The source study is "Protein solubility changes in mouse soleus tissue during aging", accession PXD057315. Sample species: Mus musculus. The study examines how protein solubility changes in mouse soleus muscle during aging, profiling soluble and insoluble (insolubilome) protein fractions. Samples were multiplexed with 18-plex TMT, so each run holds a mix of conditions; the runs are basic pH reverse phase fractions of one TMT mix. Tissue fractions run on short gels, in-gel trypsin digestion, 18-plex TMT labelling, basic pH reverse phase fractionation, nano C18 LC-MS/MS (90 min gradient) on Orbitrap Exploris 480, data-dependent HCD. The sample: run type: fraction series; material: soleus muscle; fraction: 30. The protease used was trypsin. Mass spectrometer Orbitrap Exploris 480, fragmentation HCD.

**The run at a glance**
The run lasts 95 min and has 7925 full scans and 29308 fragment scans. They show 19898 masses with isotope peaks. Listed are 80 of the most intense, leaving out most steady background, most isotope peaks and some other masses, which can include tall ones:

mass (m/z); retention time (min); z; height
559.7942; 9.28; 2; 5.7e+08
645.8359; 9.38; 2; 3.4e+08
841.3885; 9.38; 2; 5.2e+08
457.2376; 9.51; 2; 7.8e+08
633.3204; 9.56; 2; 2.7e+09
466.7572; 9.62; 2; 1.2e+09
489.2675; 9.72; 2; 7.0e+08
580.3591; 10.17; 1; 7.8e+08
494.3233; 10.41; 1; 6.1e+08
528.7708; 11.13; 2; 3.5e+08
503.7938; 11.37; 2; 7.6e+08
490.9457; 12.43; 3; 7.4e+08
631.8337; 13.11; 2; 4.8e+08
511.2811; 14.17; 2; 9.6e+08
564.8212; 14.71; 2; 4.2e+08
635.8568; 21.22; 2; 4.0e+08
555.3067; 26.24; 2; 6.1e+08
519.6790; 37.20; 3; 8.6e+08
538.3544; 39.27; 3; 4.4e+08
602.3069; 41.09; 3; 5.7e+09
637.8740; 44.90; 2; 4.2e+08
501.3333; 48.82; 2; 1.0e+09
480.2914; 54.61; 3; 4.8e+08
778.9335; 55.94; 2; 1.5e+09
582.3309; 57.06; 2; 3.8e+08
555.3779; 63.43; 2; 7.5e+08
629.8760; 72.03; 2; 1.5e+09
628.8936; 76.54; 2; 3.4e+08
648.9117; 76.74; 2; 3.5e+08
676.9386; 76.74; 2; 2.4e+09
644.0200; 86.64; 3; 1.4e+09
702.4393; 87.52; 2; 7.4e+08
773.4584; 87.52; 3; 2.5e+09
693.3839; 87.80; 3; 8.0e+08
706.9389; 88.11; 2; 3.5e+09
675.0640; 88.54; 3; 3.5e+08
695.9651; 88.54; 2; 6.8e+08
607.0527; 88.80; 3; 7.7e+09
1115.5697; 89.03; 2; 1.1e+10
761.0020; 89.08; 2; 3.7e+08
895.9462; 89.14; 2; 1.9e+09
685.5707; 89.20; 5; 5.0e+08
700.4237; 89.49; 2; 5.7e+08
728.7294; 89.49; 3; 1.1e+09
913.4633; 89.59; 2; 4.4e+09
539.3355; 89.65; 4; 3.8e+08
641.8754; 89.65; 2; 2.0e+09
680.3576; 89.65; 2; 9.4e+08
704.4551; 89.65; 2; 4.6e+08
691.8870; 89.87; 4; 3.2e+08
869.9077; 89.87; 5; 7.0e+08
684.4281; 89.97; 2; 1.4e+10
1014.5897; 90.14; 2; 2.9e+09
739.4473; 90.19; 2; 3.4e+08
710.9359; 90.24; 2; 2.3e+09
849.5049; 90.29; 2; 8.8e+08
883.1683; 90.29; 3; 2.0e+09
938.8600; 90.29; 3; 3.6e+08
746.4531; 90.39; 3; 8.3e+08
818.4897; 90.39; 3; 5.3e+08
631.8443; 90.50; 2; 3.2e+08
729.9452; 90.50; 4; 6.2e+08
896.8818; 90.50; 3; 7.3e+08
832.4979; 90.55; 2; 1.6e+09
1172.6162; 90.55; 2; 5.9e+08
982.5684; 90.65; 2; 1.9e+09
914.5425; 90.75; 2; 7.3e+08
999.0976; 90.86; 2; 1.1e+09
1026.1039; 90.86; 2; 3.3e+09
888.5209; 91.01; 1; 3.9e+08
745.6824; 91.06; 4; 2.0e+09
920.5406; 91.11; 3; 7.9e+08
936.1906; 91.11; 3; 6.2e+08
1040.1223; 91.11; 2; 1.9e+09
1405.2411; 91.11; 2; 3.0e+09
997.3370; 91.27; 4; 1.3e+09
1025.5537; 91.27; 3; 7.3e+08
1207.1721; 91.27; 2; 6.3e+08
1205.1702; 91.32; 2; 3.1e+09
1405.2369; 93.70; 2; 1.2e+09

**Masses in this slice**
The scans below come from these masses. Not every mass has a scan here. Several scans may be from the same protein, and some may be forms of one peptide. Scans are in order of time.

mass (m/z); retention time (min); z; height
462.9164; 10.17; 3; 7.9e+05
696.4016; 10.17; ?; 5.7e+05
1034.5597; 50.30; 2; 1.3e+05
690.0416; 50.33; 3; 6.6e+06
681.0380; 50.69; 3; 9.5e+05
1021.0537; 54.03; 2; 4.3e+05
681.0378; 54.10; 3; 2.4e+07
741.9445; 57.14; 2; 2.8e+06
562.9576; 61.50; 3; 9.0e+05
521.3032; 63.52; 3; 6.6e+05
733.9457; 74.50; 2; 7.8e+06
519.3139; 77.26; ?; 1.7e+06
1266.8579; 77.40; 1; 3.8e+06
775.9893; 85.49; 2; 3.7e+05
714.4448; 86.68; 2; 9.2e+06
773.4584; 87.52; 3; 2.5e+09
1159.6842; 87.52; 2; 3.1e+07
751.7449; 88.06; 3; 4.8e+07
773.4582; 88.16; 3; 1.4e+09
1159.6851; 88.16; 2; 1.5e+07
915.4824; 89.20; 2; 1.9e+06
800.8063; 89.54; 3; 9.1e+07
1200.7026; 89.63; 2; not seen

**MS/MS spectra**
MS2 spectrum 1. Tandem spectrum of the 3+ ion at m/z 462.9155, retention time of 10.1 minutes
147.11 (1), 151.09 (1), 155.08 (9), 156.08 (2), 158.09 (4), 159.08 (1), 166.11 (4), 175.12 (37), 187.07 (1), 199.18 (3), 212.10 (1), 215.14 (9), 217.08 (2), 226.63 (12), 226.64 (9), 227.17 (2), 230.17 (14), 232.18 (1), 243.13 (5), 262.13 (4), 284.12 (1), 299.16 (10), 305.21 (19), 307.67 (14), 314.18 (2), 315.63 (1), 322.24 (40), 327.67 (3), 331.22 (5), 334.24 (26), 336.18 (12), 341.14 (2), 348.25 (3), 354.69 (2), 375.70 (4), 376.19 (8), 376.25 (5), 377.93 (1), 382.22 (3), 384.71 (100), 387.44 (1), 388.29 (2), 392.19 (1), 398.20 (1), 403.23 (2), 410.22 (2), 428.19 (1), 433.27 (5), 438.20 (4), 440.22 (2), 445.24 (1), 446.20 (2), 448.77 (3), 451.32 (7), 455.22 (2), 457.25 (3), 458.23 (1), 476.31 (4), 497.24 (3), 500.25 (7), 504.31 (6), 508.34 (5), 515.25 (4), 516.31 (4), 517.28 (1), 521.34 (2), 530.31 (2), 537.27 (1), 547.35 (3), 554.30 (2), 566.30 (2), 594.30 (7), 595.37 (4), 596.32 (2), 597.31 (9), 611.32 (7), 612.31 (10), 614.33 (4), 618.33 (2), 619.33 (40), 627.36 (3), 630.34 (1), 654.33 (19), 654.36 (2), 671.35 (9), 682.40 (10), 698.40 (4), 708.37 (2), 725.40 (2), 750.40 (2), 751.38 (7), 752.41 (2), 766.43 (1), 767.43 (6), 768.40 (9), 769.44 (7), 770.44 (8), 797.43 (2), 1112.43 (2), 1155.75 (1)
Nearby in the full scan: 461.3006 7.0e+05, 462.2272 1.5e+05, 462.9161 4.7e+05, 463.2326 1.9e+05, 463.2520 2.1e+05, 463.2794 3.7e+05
Leading candidate: (+304.21)-AGADPGPGERR 99%
Source protein: Protein phosphatase 1 regulatory subunit 12C (Ppp1r12c, Q3UMT1)
Peaks accounted for: int(PG) at 155.08; y1-NH3 at 158.09; int(AD-CO) at 159.08; y2^2+ at 166.11; y1 at 175.12; int(AD) at 187.07; int(GPG) at 212.10; int(ADP) at 284.12; y5-NH3^2+ at 299.16; cleaved tag at 305.21; y5^2+ at 307.67; y6-NH3^2+ at 327.67; y2 at 331.22; y6^2+ at 336.18; int(GADP) at 341.14; a1 at 348.25; y7-H2O^2+ at 375.70; y7-NH3^2+ at 376.19; b1 at 376.25; y7^2+ at 384.71; b2 at 433.27; int(PGPGE) at 438.20; int(PGER) at 440.22; a3 at 476.31; y10-H2O^2+ at 497.24; y4-NH3 at 500.25; b3 at 504.31; y4 at 517.28; int(PGPGER) at 594.30; y5-H2O at 596.32; y5-NH3 at 597.31; y5 at 614.33; b4 at 619.33; y6-NH3 at 654.33; y6 at 671.35; y7-H2O at 750.40; y7-NH3 at 751.38; y7 at 768.40

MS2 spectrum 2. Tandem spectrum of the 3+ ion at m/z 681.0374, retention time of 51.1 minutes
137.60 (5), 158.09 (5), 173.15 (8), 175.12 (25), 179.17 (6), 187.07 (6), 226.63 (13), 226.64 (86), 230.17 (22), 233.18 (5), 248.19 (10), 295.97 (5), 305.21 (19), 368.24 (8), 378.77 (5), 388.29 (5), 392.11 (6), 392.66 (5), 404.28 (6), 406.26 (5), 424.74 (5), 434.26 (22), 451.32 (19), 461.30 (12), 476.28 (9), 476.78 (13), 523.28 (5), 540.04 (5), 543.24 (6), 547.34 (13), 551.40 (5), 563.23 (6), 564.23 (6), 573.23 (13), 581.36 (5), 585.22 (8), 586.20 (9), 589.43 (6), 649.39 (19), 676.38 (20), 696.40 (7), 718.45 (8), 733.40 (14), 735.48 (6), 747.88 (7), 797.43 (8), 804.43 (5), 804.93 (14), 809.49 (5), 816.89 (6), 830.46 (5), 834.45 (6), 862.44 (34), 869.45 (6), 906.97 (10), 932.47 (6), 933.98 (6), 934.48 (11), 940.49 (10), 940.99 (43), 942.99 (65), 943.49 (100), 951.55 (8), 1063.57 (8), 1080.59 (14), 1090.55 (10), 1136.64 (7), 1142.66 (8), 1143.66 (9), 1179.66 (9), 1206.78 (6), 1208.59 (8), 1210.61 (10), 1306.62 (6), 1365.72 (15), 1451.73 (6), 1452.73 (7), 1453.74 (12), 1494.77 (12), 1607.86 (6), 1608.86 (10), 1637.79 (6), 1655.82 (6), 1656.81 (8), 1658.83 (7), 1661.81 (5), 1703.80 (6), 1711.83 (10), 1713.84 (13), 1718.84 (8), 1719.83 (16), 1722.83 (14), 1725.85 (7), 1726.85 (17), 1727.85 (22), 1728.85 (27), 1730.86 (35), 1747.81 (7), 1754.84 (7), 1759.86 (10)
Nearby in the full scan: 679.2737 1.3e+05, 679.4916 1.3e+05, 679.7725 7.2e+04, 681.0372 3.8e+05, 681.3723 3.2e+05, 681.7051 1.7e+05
Leading candidate: (+304.21)-ELEGEVESEQK(+304.21)R 99%
Source protein: Myosin-2 (Myh2, G3UW82)
Peaks accounted for: y1-NH3 at 158.09; y1 at 175.12; cleaved tag at 305.21; y3^2+ at 368.24; a1 at 406.26; b1 at 434.26; y5^2+ at 476.28; b2 at 547.34; b3 at 676.38; y3-NH3 at 718.45; b4 at 733.40; y3 at 735.48; y10^2+ at 747.88; y11^2+ at 804.43; a5 at 834.45; b5 at 862.44; b6-H2O at 943.49; y5 at 951.55; y6-NH3 at 1063.57; y6 at 1080.59; b7 at 1090.55; y7 at 1179.66; b9 at 1306.62; y9 at 1365.72; y10 at 1494.77

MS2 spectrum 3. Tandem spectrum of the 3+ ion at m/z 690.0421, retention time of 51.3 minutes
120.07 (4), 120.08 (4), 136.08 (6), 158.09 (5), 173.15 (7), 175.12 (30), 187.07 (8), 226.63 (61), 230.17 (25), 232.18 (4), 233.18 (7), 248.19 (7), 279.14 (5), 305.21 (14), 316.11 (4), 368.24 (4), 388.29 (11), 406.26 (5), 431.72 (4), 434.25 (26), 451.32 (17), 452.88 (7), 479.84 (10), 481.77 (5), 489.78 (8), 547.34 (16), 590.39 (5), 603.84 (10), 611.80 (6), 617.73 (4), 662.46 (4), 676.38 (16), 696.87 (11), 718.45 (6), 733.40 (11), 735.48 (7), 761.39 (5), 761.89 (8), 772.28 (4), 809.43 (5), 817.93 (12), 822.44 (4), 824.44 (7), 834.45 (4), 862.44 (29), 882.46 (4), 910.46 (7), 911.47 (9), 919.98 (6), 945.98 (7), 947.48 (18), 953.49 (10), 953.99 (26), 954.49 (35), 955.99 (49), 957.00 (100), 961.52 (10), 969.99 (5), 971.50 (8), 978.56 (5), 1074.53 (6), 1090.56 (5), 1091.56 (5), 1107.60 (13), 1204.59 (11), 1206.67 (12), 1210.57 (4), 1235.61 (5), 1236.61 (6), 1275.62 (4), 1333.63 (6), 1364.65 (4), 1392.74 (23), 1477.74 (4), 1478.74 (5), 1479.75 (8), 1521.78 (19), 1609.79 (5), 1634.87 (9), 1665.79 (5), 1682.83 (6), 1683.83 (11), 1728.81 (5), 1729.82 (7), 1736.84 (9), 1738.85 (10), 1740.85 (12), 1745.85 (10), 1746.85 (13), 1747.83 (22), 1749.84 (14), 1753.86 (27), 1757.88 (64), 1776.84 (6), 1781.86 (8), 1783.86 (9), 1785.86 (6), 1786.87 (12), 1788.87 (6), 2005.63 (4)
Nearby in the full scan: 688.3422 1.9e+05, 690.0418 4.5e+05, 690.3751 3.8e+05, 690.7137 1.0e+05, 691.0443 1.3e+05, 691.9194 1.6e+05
Leading candidate: (+304.21)-ELEGEVENEQK(+304.21)R 99%
Source protein: Myosin-1 (Myh1, Q5SX40) (or a close relative)
Peaks accounted for: y1-NH3 at 158.09; y1 at 175.12; cleaved tag at 305.21; int(EGE) at 316.11; y3^2+ at 368.24; a1 at 406.26; b1 at 434.25; y5^2+ at 489.78; b2 at 547.34; y2-NH3 at 590.39; y7^2+ at 603.84; b3 at 676.38; y9^2+ at 696.87; y3-NH3 at 718.45; b4 at 733.40; y3 at 735.48; y10^2+ at 761.39; y10^2+ 13C at 761.89; y11-NH3^2+ at 809.43; y11^2+ at 817.93; a5 at 834.45; b5 at 862.44; b6 at 961.52; y5 at 978.56; b7 at 1090.56; b7 13C at 1091.56; y6 at 1107.60; b8 at 1204.59; y7 at 1206.67; b9 at 1333.63; y9 at 1392.74; y10 at 1521.78; y11 at 1634.87

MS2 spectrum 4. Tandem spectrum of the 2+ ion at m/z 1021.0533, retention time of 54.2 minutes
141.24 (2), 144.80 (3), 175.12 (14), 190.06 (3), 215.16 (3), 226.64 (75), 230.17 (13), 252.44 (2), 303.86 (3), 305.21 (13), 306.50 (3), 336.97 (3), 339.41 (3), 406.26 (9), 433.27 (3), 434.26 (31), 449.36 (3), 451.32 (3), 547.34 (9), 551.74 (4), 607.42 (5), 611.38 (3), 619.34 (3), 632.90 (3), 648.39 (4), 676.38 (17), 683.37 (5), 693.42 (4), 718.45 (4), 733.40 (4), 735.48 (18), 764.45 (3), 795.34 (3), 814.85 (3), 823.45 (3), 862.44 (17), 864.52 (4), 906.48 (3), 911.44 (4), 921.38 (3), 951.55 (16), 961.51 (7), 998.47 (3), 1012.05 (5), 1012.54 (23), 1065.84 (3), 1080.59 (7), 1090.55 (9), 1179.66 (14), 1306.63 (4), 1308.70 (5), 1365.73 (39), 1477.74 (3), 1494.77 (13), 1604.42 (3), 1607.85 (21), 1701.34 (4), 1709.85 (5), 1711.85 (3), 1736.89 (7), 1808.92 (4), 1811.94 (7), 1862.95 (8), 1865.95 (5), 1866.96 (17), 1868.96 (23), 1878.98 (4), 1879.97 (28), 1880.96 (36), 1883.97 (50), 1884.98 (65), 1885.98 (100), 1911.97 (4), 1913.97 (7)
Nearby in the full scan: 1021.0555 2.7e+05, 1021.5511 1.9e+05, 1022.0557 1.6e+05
The same neutral mass as scan 2, at another charge, but 3 min later. The peaks in common include scan 2's b9, y1, y3, y5, y6, y7, y9 and y10.
Leading candidate: (+304.21)-ELEGEVESEQK(+304.21)R 99%
Source protein: Myosin-2 (Myh2, G3UW82)
Peaks accounted for: y1 at 175.12; cleaved tag at 305.21; a1 at 406.26; b1 at 434.26; b2 at 547.34; y2 at 607.42; a3 at 648.39; b3 at 676.38; y9^2+ at 683.37; y3-NH3 at 718.45; b4 at 733.40; y3 at 735.48; b5 at 862.44; y4 at 864.52; y5 at 951.55; b6 at 961.51; precursor-H2O^2+ at 1012.05; precursor-NH3^2+ at 1012.54; y6 at 1080.59; b7 at 1090.55; y7 at 1179.66; b9 at 1306.63; y8 at 1308.70; y9 at 1365.73; y10-NH3 at 1477.74; y10 at 1494.77; y11 at 1607.85

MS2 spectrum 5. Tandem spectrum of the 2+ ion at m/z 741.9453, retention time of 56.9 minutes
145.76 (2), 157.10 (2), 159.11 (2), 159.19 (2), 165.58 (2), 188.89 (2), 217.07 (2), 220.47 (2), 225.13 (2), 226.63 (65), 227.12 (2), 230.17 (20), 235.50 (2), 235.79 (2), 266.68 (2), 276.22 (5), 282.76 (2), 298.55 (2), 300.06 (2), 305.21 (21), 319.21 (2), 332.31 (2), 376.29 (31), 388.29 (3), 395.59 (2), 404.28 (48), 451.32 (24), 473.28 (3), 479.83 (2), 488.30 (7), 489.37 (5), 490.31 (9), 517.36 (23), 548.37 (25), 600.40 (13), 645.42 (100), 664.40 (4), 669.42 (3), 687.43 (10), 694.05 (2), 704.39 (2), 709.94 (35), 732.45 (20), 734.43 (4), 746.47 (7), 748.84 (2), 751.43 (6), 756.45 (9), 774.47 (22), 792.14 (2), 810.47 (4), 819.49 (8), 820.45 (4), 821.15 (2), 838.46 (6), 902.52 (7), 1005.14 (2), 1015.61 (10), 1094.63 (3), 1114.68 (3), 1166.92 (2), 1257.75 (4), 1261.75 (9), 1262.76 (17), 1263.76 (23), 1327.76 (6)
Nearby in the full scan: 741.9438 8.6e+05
Leading candidate: (+304.21)-VLM(+15.99)SSPPK(+304.21) 99%
Source protein: Nascent polypeptide-associated complex subunit alpha, muscle-specific form (Naca, P70670)
Peaks accounted for: cleaved tag at 305.21; a1 at 376.29; b1 at 404.28; y1 at 451.32; a2 at 489.37; b2 at 517.36; y2 at 548.37; b3-CH4SO at 600.40; y3 at 645.42; b3 at 664.40; b4-CH4SO at 687.43; precursor-CH4SO^2+ at 709.94; y4 at 732.45; b4 at 751.43; b5-CH4SO at 774.47; a5 at 810.47; y5 at 819.49; b5-H2O at 820.45; b5 at 838.46; y6-CH4SO at 902.52; y7-CH4SO at 1015.61

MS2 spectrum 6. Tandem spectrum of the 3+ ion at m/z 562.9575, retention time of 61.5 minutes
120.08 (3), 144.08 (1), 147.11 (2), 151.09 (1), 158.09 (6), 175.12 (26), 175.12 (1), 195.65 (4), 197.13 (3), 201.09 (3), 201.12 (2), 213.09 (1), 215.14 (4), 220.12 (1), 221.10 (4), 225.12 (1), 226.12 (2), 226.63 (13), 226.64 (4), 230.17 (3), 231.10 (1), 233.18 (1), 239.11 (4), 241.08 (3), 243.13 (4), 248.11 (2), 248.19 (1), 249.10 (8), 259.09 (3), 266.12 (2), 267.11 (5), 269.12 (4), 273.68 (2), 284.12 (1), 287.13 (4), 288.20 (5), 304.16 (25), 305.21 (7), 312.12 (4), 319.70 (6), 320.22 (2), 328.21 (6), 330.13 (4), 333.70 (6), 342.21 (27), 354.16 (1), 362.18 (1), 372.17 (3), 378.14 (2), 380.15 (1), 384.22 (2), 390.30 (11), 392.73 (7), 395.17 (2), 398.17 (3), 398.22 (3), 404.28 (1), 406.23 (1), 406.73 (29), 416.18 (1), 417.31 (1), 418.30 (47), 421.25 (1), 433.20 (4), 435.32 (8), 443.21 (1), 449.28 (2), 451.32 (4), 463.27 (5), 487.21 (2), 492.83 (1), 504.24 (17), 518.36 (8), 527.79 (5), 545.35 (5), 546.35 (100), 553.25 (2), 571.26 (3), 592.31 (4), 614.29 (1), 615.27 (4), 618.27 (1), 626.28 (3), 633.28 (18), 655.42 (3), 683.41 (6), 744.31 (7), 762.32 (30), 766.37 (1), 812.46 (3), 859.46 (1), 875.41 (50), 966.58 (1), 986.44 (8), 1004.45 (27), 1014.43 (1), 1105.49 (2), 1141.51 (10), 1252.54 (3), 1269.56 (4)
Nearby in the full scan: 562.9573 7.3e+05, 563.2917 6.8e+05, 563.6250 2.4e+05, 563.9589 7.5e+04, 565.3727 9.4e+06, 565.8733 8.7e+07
Leading candidate: (+304.21)-IQHELEEAEER 50%; else (+304.21)-LQHELEEAEER 50%
The sequence fits with Ile and with Leu.
Source protein: Myosin-2 (Myh2, G3UW82) (or a close relative)
Fragments explained for the leading candidate: y1-NH3 at 158.09; y1 at 175.12; int(EA) at 201.09; int(EL-CO) at 215.14; int(EL-H2O) at 225.12; int(EE-CO) at 231.10; int(HE-CO) at 239.11; int(EE-H2O) at 241.08; int(EL) at 243.13; int(HE-H2O) at 249.10; int(EE) at 259.09; int(QH) at 266.12; int(HE) at 267.11; y2-NH3 at 287.13; y2 at 304.16; cleaved tag at 305.21; int(EEA-H2O) at 312.12; int(EEA) at 330.13; b3-NH3^2+ at 333.70; b3^2+ at 342.21; int(ELE-H2O) at 354.16; int(ELE) at 372.17; a1 at 390.30; int(QHE) at 395.17; b4-NH3^2+ at 398.22; b4^2+ at 406.73; y3-NH3 at 416.18; b1 at 418.30; y3 at 433.20; int(LEEA) at 443.21; b5^2+ at 463.27; y4-NH3 at 487.21; y4 at 504.24; a2 at 518.36; b6^2+ at 527.79; b2 at 546.35; y9^2+ at 571.26; b7^2+ at 592.31; y5-H2O at 615.27; y10-H2O^2+ at 626.28; y5 at 633.28; a3 at 655.42; b3 at 683.41; y6-H2O at 744.31; y6 at 762.32; b4 at 812.46; y7 at 875.41; y8-H2O at 986.44; y8 at 1004.45; y9 at 1141.51; y10-NH3 at 1252.54; y10 at 1269.56

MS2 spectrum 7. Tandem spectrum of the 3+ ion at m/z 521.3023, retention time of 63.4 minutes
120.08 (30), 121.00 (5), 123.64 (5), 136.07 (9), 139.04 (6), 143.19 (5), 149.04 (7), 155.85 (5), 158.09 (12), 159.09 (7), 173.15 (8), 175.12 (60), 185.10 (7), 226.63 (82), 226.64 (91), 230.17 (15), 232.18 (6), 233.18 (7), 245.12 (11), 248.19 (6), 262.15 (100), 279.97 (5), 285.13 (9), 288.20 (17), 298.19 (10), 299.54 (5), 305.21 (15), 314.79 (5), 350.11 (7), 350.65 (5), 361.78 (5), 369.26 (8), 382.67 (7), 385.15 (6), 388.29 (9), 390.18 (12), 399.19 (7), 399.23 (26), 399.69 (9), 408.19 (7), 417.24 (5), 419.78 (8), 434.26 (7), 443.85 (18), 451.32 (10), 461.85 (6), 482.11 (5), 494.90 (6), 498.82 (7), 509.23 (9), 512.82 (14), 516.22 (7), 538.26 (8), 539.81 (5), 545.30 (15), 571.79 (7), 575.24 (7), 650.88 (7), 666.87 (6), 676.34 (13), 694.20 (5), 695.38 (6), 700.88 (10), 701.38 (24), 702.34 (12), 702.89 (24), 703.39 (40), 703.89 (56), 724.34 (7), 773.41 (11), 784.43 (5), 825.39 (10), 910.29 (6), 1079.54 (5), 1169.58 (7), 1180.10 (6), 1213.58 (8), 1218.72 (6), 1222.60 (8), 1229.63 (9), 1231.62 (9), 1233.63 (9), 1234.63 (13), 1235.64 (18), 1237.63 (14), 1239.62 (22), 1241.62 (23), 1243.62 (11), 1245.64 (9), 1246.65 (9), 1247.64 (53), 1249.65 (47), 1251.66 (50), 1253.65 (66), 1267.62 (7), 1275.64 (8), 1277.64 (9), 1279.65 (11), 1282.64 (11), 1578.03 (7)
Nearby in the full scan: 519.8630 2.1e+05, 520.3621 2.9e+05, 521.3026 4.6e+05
Leading candidate: (+304.21)-K(+304.21)TWFESR 95%
Source protein: Macrophage mannose receptor 1 (Mrc1, Q61830)
Peaks accounted for: immonium F at 120.08; y1-NH3 at 158.09; immonium W at 159.09; y1 at 175.12; y2-NH3 at 245.12; y2 at 262.15; cleaved tag at 305.21; b1^2+ at 369.26; b2^2+ at 419.78; b3^2+ at 512.82; y4 at 538.26; b5^2+ at 650.88; y5 at 724.34; y6 at 825.39

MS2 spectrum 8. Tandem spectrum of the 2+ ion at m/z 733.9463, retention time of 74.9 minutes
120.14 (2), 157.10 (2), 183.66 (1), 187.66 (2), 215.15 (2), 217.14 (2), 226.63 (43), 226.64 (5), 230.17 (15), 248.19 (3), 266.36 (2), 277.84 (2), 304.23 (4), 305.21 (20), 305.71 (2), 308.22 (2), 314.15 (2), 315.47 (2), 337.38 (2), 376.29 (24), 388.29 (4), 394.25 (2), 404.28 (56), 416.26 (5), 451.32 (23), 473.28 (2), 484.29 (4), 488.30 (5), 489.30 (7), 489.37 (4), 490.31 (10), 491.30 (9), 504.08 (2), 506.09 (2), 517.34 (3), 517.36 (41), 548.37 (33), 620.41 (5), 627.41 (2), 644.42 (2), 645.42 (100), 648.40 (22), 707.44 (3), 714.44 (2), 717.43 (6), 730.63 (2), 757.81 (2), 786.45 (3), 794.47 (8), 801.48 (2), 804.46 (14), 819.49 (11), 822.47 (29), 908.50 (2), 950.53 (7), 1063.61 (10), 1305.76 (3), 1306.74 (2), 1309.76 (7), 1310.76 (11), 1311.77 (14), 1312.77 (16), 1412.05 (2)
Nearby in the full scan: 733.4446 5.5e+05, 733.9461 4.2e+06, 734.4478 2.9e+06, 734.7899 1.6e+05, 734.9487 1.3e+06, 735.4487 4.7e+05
Compared with scan 5, the neutral mass is about 16.00 Da lighter. The peaks in common include scan 5's b1, b2, y1, y2, y3 and y5. Shifted by that mass: scan 5's b3 to 648.40, b5 to 822.47.
Leading candidate: (+304.21)-VLMSSPPK(+304.21) 98%
Source protein: Nascent polypeptide-associated complex subunit alpha, muscle-specific form (Naca, P70670)
Peaks accounted for: cleaved tag at 305.21; a1 at 376.29; b1 at 404.28; y1 at 451.32; a2 at 489.37; b2 at 517.36; y2 at 548.37; a3 at 620.41; y3-H2O at 627.41; y3 at 645.42; b3 at 648.40; y4-H2O at 714.44; b4-H2O at 717.43; a5 at 794.47; y5-H2O at 801.48; b5-H2O at 804.46; y5 at 819.49; b5 at 822.47; y6 at 950.53; y7 at 1063.61

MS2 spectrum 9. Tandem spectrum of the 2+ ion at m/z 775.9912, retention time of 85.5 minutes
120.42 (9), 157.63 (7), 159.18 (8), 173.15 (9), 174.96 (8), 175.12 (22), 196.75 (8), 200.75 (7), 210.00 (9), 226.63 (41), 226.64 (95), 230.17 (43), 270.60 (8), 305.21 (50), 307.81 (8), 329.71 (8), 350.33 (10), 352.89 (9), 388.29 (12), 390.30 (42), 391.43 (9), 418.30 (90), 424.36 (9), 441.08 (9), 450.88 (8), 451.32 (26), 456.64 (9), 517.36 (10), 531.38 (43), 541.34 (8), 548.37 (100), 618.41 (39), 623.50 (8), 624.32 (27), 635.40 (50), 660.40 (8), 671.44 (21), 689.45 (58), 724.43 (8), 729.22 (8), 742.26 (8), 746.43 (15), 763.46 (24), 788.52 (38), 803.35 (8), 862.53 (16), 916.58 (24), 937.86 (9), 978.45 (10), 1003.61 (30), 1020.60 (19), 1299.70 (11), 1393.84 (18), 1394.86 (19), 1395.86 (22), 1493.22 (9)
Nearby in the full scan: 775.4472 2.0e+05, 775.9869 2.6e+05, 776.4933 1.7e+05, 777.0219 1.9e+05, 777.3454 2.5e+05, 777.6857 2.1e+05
Leading candidate: (+304.21)-LISAVQSPK(+304.21) 99%
Source protein: Nascent polypeptide-associated complex subunit alpha, muscle-specific form (Naca, P70670)
Peaks accounted for: cleaved tag at 305.21; a1 at 390.30; b1 at 418.30; y1 at 451.32; b2 at 531.38; y2 at 548.37; b3 at 618.41; y3 at 635.40; b4-H2O at 671.44; b4 at 689.45; y4-NH3 at 746.43; y4 at 763.46; b5 at 788.52; y5 at 862.53; b6 at 916.58; b7 at 1003.61; y7 at 1020.60

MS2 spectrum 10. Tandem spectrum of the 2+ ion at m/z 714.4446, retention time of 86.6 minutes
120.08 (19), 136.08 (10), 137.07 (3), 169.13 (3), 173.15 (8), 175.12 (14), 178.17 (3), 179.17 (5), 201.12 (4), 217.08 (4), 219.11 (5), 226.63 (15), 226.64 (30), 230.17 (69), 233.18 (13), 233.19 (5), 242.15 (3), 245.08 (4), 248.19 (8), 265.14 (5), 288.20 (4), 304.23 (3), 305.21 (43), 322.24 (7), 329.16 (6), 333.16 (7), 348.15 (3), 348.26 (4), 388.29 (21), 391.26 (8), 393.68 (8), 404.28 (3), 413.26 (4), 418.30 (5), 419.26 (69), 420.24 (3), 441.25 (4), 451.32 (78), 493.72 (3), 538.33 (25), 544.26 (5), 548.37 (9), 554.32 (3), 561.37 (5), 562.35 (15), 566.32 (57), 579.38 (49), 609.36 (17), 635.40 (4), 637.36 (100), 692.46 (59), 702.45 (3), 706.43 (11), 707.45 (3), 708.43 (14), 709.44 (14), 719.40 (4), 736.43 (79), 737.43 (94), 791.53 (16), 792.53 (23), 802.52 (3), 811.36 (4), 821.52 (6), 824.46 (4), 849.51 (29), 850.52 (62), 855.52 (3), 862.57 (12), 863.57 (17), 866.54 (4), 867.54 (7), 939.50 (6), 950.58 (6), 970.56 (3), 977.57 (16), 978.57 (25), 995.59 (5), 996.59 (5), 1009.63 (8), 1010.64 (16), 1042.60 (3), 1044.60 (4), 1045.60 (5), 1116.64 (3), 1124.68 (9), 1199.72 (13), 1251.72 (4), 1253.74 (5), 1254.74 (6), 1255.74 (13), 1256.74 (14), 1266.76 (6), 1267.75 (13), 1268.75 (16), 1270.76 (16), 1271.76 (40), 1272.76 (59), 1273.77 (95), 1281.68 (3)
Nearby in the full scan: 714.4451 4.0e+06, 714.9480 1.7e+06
Leading candidate: (+304.21)-NFAVLQK(+304.21) 99%
Source protein: Clustered mitochondria protein homolog (Cluh, Q5SW19)
Peaks accounted for: immonium F at 120.08; cleaved tag at 305.21; a1 at 391.26; b1 at 419.26; y1 at 451.32; a2 at 538.33; y2-H2O at 561.37; y2-NH3 at 562.35; b2 at 566.32; y2 at 579.38; a3 at 609.36; b3 at 637.36; y3 at 692.46; a4 at 708.43; b4-NH3 at 719.40; b4 at 736.43; y4 at 791.53; a5 at 821.52; b5 at 849.51; y5 at 862.57; b6 at 977.57; y6 at 1009.63

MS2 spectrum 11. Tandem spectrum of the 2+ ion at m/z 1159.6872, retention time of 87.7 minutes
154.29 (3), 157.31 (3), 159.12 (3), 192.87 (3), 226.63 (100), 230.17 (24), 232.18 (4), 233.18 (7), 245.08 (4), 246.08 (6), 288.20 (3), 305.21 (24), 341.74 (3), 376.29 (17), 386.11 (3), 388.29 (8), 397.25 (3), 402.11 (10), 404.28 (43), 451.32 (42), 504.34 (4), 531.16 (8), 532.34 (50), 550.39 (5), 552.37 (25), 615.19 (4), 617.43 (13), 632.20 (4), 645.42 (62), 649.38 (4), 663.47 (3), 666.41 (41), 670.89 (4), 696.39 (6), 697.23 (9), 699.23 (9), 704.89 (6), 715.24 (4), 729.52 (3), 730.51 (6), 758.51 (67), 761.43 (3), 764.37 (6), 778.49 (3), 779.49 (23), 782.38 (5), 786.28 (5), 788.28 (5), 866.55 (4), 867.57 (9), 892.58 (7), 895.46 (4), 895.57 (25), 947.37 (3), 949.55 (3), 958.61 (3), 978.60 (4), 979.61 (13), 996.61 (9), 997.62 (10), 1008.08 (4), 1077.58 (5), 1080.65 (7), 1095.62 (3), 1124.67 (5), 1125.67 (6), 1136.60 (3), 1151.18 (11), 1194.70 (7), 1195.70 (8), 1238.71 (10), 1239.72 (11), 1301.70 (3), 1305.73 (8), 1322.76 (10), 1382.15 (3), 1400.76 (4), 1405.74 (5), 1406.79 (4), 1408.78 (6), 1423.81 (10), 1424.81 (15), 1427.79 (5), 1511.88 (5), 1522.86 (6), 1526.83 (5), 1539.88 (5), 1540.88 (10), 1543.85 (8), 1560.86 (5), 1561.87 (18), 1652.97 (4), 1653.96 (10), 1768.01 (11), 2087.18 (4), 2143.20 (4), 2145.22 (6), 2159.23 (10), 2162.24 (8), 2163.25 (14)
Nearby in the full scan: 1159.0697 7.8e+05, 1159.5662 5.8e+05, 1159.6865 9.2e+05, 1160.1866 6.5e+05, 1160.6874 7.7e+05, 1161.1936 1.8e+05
Leading candidate: (+304.21)-VQLLHTQNTSLINTK(+304.21) 99%
Source protein: Myosin-2 (Myh2, G3UW82) (or a close relative)
Peaks accounted for: cleaved tag at 305.21; a1 at 376.29; b1 at 404.28; y1 at 451.32; a2 at 504.34; b2 at 532.34; y2 at 552.37; a3 at 617.43; b3 at 645.42; y3-NH3 at 649.38; y3 at 666.41; b10-H2O^2+ at 704.89; a4 at 730.51; b4 at 758.51; b11-H2O^2+ at 761.43; y4 at 779.49; a5 at 867.57; y5 at 892.58; b5 at 895.57; b6-H2O at 978.60; y6 at 979.61; b6 at 996.61; b6 13C at 997.62; y7 at 1080.65; b7 at 1124.67; b7 13C at 1125.67; precursor-NH3^2+ at 1151.18; y8 at 1194.70; y8 13C at 1195.70; b8 at 1238.71; b8 13C at 1239.72; y9-NH3 at 1305.73; y9 at 1322.76; b10-H2O at 1408.78; y10 at 1423.81; y10 13C at 1424.81; a11 at 1511.88; b11-NH3 at 1522.86; b11 at 1539.88; y11 at 1560.86; b12 at 1652.97

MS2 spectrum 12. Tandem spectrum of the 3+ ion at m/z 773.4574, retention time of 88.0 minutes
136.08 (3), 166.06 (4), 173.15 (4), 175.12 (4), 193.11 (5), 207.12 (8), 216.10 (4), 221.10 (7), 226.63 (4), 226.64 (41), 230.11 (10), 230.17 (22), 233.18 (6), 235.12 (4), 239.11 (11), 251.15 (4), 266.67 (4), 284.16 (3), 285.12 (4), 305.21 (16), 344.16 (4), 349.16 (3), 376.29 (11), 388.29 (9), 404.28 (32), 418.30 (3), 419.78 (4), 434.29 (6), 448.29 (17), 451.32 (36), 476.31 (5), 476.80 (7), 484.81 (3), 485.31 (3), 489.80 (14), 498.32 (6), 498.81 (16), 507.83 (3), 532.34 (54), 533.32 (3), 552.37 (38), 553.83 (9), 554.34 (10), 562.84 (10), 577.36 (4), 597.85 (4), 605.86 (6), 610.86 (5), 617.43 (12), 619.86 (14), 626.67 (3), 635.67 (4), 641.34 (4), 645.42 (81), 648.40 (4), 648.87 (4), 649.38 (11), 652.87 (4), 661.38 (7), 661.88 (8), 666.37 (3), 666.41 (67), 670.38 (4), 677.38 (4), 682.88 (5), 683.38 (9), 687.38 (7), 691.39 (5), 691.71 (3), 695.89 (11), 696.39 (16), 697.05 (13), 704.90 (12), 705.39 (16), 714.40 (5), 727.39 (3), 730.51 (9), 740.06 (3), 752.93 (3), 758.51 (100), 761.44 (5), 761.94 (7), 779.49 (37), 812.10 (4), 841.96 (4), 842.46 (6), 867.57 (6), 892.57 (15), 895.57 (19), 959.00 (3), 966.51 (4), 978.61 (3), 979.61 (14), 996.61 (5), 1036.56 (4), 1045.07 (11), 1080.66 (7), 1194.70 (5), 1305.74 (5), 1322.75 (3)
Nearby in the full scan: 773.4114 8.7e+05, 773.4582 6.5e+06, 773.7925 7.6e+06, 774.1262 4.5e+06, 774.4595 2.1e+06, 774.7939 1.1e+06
Same neutral mass as scan 11, at another charge and at about the same time. Recurring here: that scan's y2, y3, y4, y5, y6, y7, y8 and y9.
Leading candidate: (+304.21)-VQLLHTQNTSLINTK(+304.21) 99%
Source protein: Myosin-2 (Myh2, G3UW82) (or a close relative)
Peaks accounted for: int(NT) at 216.10; int(HT-H2O) at 221.10; int(TQ) at 230.11; int(HT) at 239.11; int(LH) at 251.15; cleaved tag at 305.21; int(TQN) at 344.16; a1 at 376.29; b1 at 404.28; y1-NH3 at 434.29; b5^2+ at 448.29; y1 at 451.32; b6-H2O^2+ at 489.80; b6^2+ at 498.81; b2 at 532.34; y2 at 552.37; b7-H2O^2+ at 553.83; b7-H2O^2+ 13C at 554.34; b7^2+ at 562.84; y8^2+ at 597.85; b8-H2O^2+ at 610.86; a3 at 617.43; b8^2+ at 619.86; b3 at 645.42; y3-H2O at 648.40; y3-NH3 at 649.38; y9-H2O^2+ at 652.87; b9-H2O^2+ at 661.38; y9^2+ at 661.88; y3 at 666.41; b9^2+ at 670.38; b10-H2O^2+ at 704.90; b10-H2O^2+ 13C at 705.39; a4 at 730.51; b4 at 758.51; b11-H2O^2+ at 761.44; b11-H2O^2+ 13C at 761.94; y4 at 779.49; a5 at 867.57; y5 at 892.57; b5 at 895.57; b6-H2O at 978.61; y6 at 979.61; b6 at 996.61; y7 at 1080.66; y8 at 1194.70; y9-NH3 at 1305.74; y9 at 1322.75

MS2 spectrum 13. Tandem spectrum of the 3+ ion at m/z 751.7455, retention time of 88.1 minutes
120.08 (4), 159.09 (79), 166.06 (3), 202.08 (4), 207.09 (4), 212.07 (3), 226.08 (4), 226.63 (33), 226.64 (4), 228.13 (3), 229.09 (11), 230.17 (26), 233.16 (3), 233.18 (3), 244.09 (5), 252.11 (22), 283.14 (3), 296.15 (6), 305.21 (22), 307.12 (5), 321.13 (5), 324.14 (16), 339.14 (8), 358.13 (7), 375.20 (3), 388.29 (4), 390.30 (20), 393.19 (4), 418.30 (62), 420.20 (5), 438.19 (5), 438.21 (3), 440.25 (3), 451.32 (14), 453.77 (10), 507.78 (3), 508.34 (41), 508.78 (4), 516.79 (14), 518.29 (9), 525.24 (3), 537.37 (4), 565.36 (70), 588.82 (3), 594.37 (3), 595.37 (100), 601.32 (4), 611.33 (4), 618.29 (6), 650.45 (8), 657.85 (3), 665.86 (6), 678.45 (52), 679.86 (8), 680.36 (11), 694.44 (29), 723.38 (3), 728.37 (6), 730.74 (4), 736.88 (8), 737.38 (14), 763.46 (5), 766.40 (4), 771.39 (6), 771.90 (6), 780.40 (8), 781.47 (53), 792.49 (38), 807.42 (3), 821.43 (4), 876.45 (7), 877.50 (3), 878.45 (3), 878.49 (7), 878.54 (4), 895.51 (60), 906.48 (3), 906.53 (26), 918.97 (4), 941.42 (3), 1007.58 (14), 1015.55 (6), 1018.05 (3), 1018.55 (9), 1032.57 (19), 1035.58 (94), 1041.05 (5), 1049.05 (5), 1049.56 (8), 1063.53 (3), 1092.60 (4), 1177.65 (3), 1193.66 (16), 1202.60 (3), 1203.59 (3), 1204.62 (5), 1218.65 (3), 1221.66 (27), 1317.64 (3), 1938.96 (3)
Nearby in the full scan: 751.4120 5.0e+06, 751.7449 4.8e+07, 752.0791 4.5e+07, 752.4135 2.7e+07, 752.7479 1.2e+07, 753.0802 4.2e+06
Leading candidate: (+304.21)-IFINNEWHNSVSGK(+304.21) 99%
Source protein: Aldehyde dehydrogenase 1A1 (Aldh1a1, P24549)
Peaks accounted for: immonium F at 120.08; immonium W at 159.09; int(NS) at 202.08; int(NE-H2O) at 226.08; int(IN) at 228.13; int(NN) at 229.09; int(NE) at 244.09; int(HN) at 252.11; int(WH-CO) at 296.15; cleaved tag at 305.21; int(HNS-H2O) at 321.13; int(WH) at 324.14; int(HNS) at 339.14; int(NNE) at 358.13; int(FIN) at 375.20; a1 at 390.30; b1 at 418.30; int(WHN) at 438.19; int(HNSV) at 438.21; y1 at 451.32; y7-H2O^2+ at 507.78; y2 at 508.34; y7^2+ at 516.79; a2 at 537.37; b2 at 565.36; y3 at 595.37; y8-NH3^2+ at 601.32; a3 at 650.45; b3 at 678.45; b8^2+ at 679.86; b8^2+ 13C at 680.36; y4 at 694.44; b9-NH3^2+ at 728.37; b9^2+ at 736.88; b9^2+ 13C at 737.38; y5-H2O at 763.46; b10-H2O^2+ at 771.39; b10-H2O^2+ 13C at 771.90; b10^2+ at 780.40; y5 at 781.47; b4 at 792.49; y6-H2O at 877.50; y6-NH3 at 878.49; a5 at 878.54; y6 at 895.51; b5 at 906.53; a6 at 1007.58; y7-NH3 at 1015.55; b6-NH3 at 1018.55; y7 at 1032.57; b6 at 1035.58; a7 at 1193.66; b7-NH3 at 1204.62; y8 at 1218.65; b7 at 1221.66

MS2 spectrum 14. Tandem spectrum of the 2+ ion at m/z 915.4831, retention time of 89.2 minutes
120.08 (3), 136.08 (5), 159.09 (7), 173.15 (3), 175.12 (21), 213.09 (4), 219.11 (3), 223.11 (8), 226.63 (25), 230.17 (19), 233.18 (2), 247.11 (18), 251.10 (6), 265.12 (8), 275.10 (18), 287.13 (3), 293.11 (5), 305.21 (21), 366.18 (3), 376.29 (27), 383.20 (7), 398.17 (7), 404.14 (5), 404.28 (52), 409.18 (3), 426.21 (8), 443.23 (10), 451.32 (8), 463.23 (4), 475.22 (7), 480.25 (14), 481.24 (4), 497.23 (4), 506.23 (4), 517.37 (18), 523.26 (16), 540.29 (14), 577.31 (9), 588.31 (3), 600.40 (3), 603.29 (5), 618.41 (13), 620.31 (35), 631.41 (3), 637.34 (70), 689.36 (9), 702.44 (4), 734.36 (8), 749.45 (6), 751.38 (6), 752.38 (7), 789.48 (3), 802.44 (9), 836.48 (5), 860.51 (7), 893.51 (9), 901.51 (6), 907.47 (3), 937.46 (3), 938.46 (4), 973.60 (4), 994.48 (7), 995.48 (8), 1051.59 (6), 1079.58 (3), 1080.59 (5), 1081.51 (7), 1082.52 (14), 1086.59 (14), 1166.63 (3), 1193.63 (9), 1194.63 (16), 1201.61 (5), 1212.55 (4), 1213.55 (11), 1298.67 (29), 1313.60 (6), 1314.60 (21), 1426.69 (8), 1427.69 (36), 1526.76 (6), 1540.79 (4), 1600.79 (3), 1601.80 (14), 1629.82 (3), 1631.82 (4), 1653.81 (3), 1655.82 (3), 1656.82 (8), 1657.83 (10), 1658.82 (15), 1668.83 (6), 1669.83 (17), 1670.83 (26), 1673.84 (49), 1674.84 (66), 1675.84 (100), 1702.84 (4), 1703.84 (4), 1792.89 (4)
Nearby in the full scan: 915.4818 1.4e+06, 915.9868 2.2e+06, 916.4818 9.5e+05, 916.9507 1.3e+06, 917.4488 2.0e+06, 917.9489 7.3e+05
Leading candidate: (+304.21)-VLTMSGWNPPPGNR 99%
Source protein: Clustered mitochondria protein homolog (Cluh, Q5SW19)
Peaks accounted for: immonium W at 159.09; y1 at 175.12; cleaved tag at 305.21; int(PPGN) at 366.18; a1 at 376.29; b1 at 404.28; y4-NH3 at 426.21; y4 at 443.23; int(PPPGN) at 463.23; b2 at 517.37; y5-NH3 at 523.26; y5 at 540.29; b3-H2O at 600.40; b3 at 618.41; y6-NH3 at 620.31; y6 at 637.34; y7-NH3 at 734.36; b4 at 749.45; y7 at 751.38; b5 at 836.48; b6 at 893.51; y8 at 937.46; y9 at 994.48; y9 13C at 995.48; a7 at 1051.59; b7 at 1079.58; y10 at 1081.51; b8 at 1193.63; y11 at 1212.55; y12 at 1313.60; y13 at 1426.69

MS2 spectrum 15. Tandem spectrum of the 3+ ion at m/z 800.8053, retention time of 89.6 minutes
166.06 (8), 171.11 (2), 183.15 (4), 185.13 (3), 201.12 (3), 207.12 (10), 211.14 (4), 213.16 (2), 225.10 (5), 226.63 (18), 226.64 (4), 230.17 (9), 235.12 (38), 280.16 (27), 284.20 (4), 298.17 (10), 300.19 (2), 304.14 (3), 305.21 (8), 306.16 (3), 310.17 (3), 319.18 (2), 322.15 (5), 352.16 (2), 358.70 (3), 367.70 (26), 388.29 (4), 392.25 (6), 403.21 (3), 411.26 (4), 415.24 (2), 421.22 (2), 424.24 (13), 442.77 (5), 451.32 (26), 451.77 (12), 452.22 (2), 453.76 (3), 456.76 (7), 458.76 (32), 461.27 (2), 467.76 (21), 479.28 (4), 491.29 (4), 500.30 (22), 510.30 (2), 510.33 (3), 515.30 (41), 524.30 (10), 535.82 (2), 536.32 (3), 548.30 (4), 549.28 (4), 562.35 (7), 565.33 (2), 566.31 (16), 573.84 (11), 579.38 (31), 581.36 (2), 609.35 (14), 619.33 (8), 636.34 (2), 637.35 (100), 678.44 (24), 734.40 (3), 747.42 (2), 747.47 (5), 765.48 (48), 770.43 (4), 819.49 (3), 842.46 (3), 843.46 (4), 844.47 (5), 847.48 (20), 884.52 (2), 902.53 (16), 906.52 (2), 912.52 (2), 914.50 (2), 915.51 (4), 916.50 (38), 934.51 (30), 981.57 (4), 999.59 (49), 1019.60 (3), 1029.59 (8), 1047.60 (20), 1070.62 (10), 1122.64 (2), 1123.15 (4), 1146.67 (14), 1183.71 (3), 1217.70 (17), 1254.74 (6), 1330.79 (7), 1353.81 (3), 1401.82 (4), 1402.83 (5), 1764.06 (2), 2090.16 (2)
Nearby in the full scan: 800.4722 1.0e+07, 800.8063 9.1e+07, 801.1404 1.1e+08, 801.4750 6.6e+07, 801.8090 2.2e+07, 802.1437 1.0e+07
Leading candidate: (+304.21)-SSSAPLSLVALAPHSVQK(+304.21) 99%
Source protein: Nascent polypeptide-associated complex subunit alpha, muscle-specific form (Naca, P70670)
Peaks accounted for: int(VA) at 171.11; int(PL-CO) at 183.15; int(AL) at 185.13; int(LS) at 201.12; int(PH-CO) at 207.12; int(PL) at 211.14; int(LV) at 213.16; int(HS) at 225.10; int(PH) at 235.12; int(PLS-H2O) at 280.16; int(LVA) at 284.20; int(PLS) at 298.17; int(SLV) at 300.19; int(PHS-H2O) at 304.14; cleaved tag at 305.21; int(APH) at 306.16; int(PHS) at 322.15; b1 at 392.25; int(PLSL) at 411.26; int(PHSV) at 421.22; y5-H2O^2+ at 442.77; y1 at 451.32; y5^2+ at 451.77; int(HSVQ) at 452.22; b2-H2O at 461.27; b2 at 479.28; y6-H2O^2+ at 491.29; y6^2+ at 500.30; int(PLSLV) at 510.33; y7^2+ at 535.82; b3-H2O at 548.30; int(PHSVQ) at 549.28; y2-NH3 at 562.35; b3 at 566.31; y2 at 579.38; int(PLSLVA) at 581.36; a4 at 609.35; b4-H2O at 619.33; b4 at 637.35; y3 at 678.44; b5 at 734.40; y4-H2O at 747.47; y4 at 765.48; a6 at 819.49; b6 at 847.48; y5-H2O at 884.52; y5 at 902.53; a7 at 906.52; b7-H2O at 916.50; b7 at 934.51; y6-H2O at 981.57; y6 at 999.59; a8 at 1019.60; b8-H2O at 1029.59; b8 at 1047.60; y7 at 1070.62; b9 at 1146.67; y8 at 1183.71; b10 at 1217.70; y9 at 1254.74; b11 at 1330.79; y10 at 1353.81; b12 at 1401.82; b12 13C at 1402.83; y14 at 1764.06

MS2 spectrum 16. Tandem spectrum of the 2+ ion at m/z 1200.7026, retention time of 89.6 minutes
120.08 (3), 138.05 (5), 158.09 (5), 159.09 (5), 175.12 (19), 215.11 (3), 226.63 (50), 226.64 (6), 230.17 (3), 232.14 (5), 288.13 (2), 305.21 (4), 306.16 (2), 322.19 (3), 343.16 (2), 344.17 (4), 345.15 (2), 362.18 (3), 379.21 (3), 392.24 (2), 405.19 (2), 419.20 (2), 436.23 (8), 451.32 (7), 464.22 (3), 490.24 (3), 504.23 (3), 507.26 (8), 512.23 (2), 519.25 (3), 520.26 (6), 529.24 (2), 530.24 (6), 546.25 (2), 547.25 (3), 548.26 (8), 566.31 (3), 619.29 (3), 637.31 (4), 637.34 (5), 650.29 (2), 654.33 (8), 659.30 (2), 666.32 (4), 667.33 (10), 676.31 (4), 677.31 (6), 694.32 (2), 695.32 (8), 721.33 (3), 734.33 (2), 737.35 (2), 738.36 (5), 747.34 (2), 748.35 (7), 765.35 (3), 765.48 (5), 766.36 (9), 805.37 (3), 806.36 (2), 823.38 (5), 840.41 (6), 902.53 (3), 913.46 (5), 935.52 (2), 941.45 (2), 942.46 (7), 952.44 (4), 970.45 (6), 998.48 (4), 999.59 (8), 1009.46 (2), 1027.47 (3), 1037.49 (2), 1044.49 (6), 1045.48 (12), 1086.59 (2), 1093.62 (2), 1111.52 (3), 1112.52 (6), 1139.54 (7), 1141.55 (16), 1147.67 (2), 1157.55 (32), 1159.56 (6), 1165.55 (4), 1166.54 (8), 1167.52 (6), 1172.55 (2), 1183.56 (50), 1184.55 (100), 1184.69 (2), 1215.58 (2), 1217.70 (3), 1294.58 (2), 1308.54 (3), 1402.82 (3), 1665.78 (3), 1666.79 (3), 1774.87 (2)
The same neutral mass as scan 15, in a different charge state and at about the same time. The peaks in common include scan 15's b1, b3, b4, b10, y1, y4, y5 and y6.
Leading candidate: (+304.21)-SSSAPLSLVALAPHSVQK(+304.21) 90%
Source protein: Nascent polypeptide-associated complex subunit alpha, muscle-specific form (Naca, P70670)
Peaks accounted for: cleaved tag at 305.21; b1 at 392.24; y1 at 451.32; b3 at 566.31; b4 at 637.34; y4 at 765.48; y5 at 902.53; y6 at 999.59; b10 at 1217.70

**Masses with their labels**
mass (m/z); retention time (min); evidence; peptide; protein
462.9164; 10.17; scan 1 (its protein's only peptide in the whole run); (+304.21)-AGADPGPGERR; Ppp1r12c (rests on one peptide)
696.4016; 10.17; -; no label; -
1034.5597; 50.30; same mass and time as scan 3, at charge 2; (+304.21)-ELEGEVENEQK(+304.21)R; Myh1 (or a close relative)
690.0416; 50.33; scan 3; (+304.21)-ELEGEVENEQK(+304.21)R; Myh1 (or a close relative)
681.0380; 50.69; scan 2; (+304.21)-ELEGEVESEQK(+304.21)R; Myh2
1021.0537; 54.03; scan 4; (+304.21)-ELEGEVESEQK(+304.21)R; Myh2
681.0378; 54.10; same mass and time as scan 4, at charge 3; (+304.21)-ELEGEVESEQK(+304.21)R; Myh2
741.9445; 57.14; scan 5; (+304.21)-VLM(+15.99)SSPPK(+304.21); Naca
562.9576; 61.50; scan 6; (+304.21)-IQHELEEAEER (I or L uncertain); Myh2 (or a close relative)
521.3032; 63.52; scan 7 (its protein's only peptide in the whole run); (+304.21)-K(+304.21)TWFESR; Mrc1 (rests on one peptide)
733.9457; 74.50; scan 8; (+304.21)-VLMSSPPK(+304.21); Naca
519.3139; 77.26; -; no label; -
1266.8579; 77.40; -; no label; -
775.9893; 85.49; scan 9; (+304.21)-LISAVQSPK(+304.21); Naca
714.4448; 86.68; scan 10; (+304.21)-NFAVLQK(+304.21); Cluh
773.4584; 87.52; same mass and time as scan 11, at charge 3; (+304.21)-VQLLHTQNTSLINTK(+304.21); Myh2 (or a close relative)
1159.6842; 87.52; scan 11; (+304.21)-VQLLHTQNTSLINTK(+304.21); Myh2 (or a close relative)
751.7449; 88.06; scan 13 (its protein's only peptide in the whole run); (+304.21)-IFINNEWHNSVSGK(+304.21); Aldh1a1 (rests on one peptide)
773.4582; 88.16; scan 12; (+304.21)-VQLLHTQNTSLINTK(+304.21); Myh2 (or a close relative)
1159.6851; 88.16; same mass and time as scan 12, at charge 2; (+304.21)-VQLLHTQNTSLINTK(+304.21); Myh2 (or a close relative)
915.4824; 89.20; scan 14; (+304.21)-VLTMSGWNPPPGNR; Cluh
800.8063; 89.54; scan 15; (+304.21)-SSSAPLSLVALAPHSVQK(+304.21); Naca
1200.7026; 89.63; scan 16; (+304.21)-SSSAPLSLVALAPHSVQK(+304.21); Naca

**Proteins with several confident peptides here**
- Scans 2, 4, 6, 11 and 12: 3 peptides of Myosin-2 (Myh2, G3UW82). These scans cover residues 1720-1734, 1828-1839 and 1906-1916 of its 1942 residues. 2 of the peptides could also come from a close relative.
- Scans 5, 8, 9, 15 and 16: 3 peptides of Nascent polypeptide-associated complex subunit alpha, muscle-specific form (Naca, P70670). These scans cover residues 128-145, 802-810 and 1711-1718 of its 2187 residues.
- Scans 10 and 14: 2 peptides of Clustered mitochondria protein homolog (Cluh, Q5SW19). These scans cover residues 217-230 and 296-302 of its 1315 residues.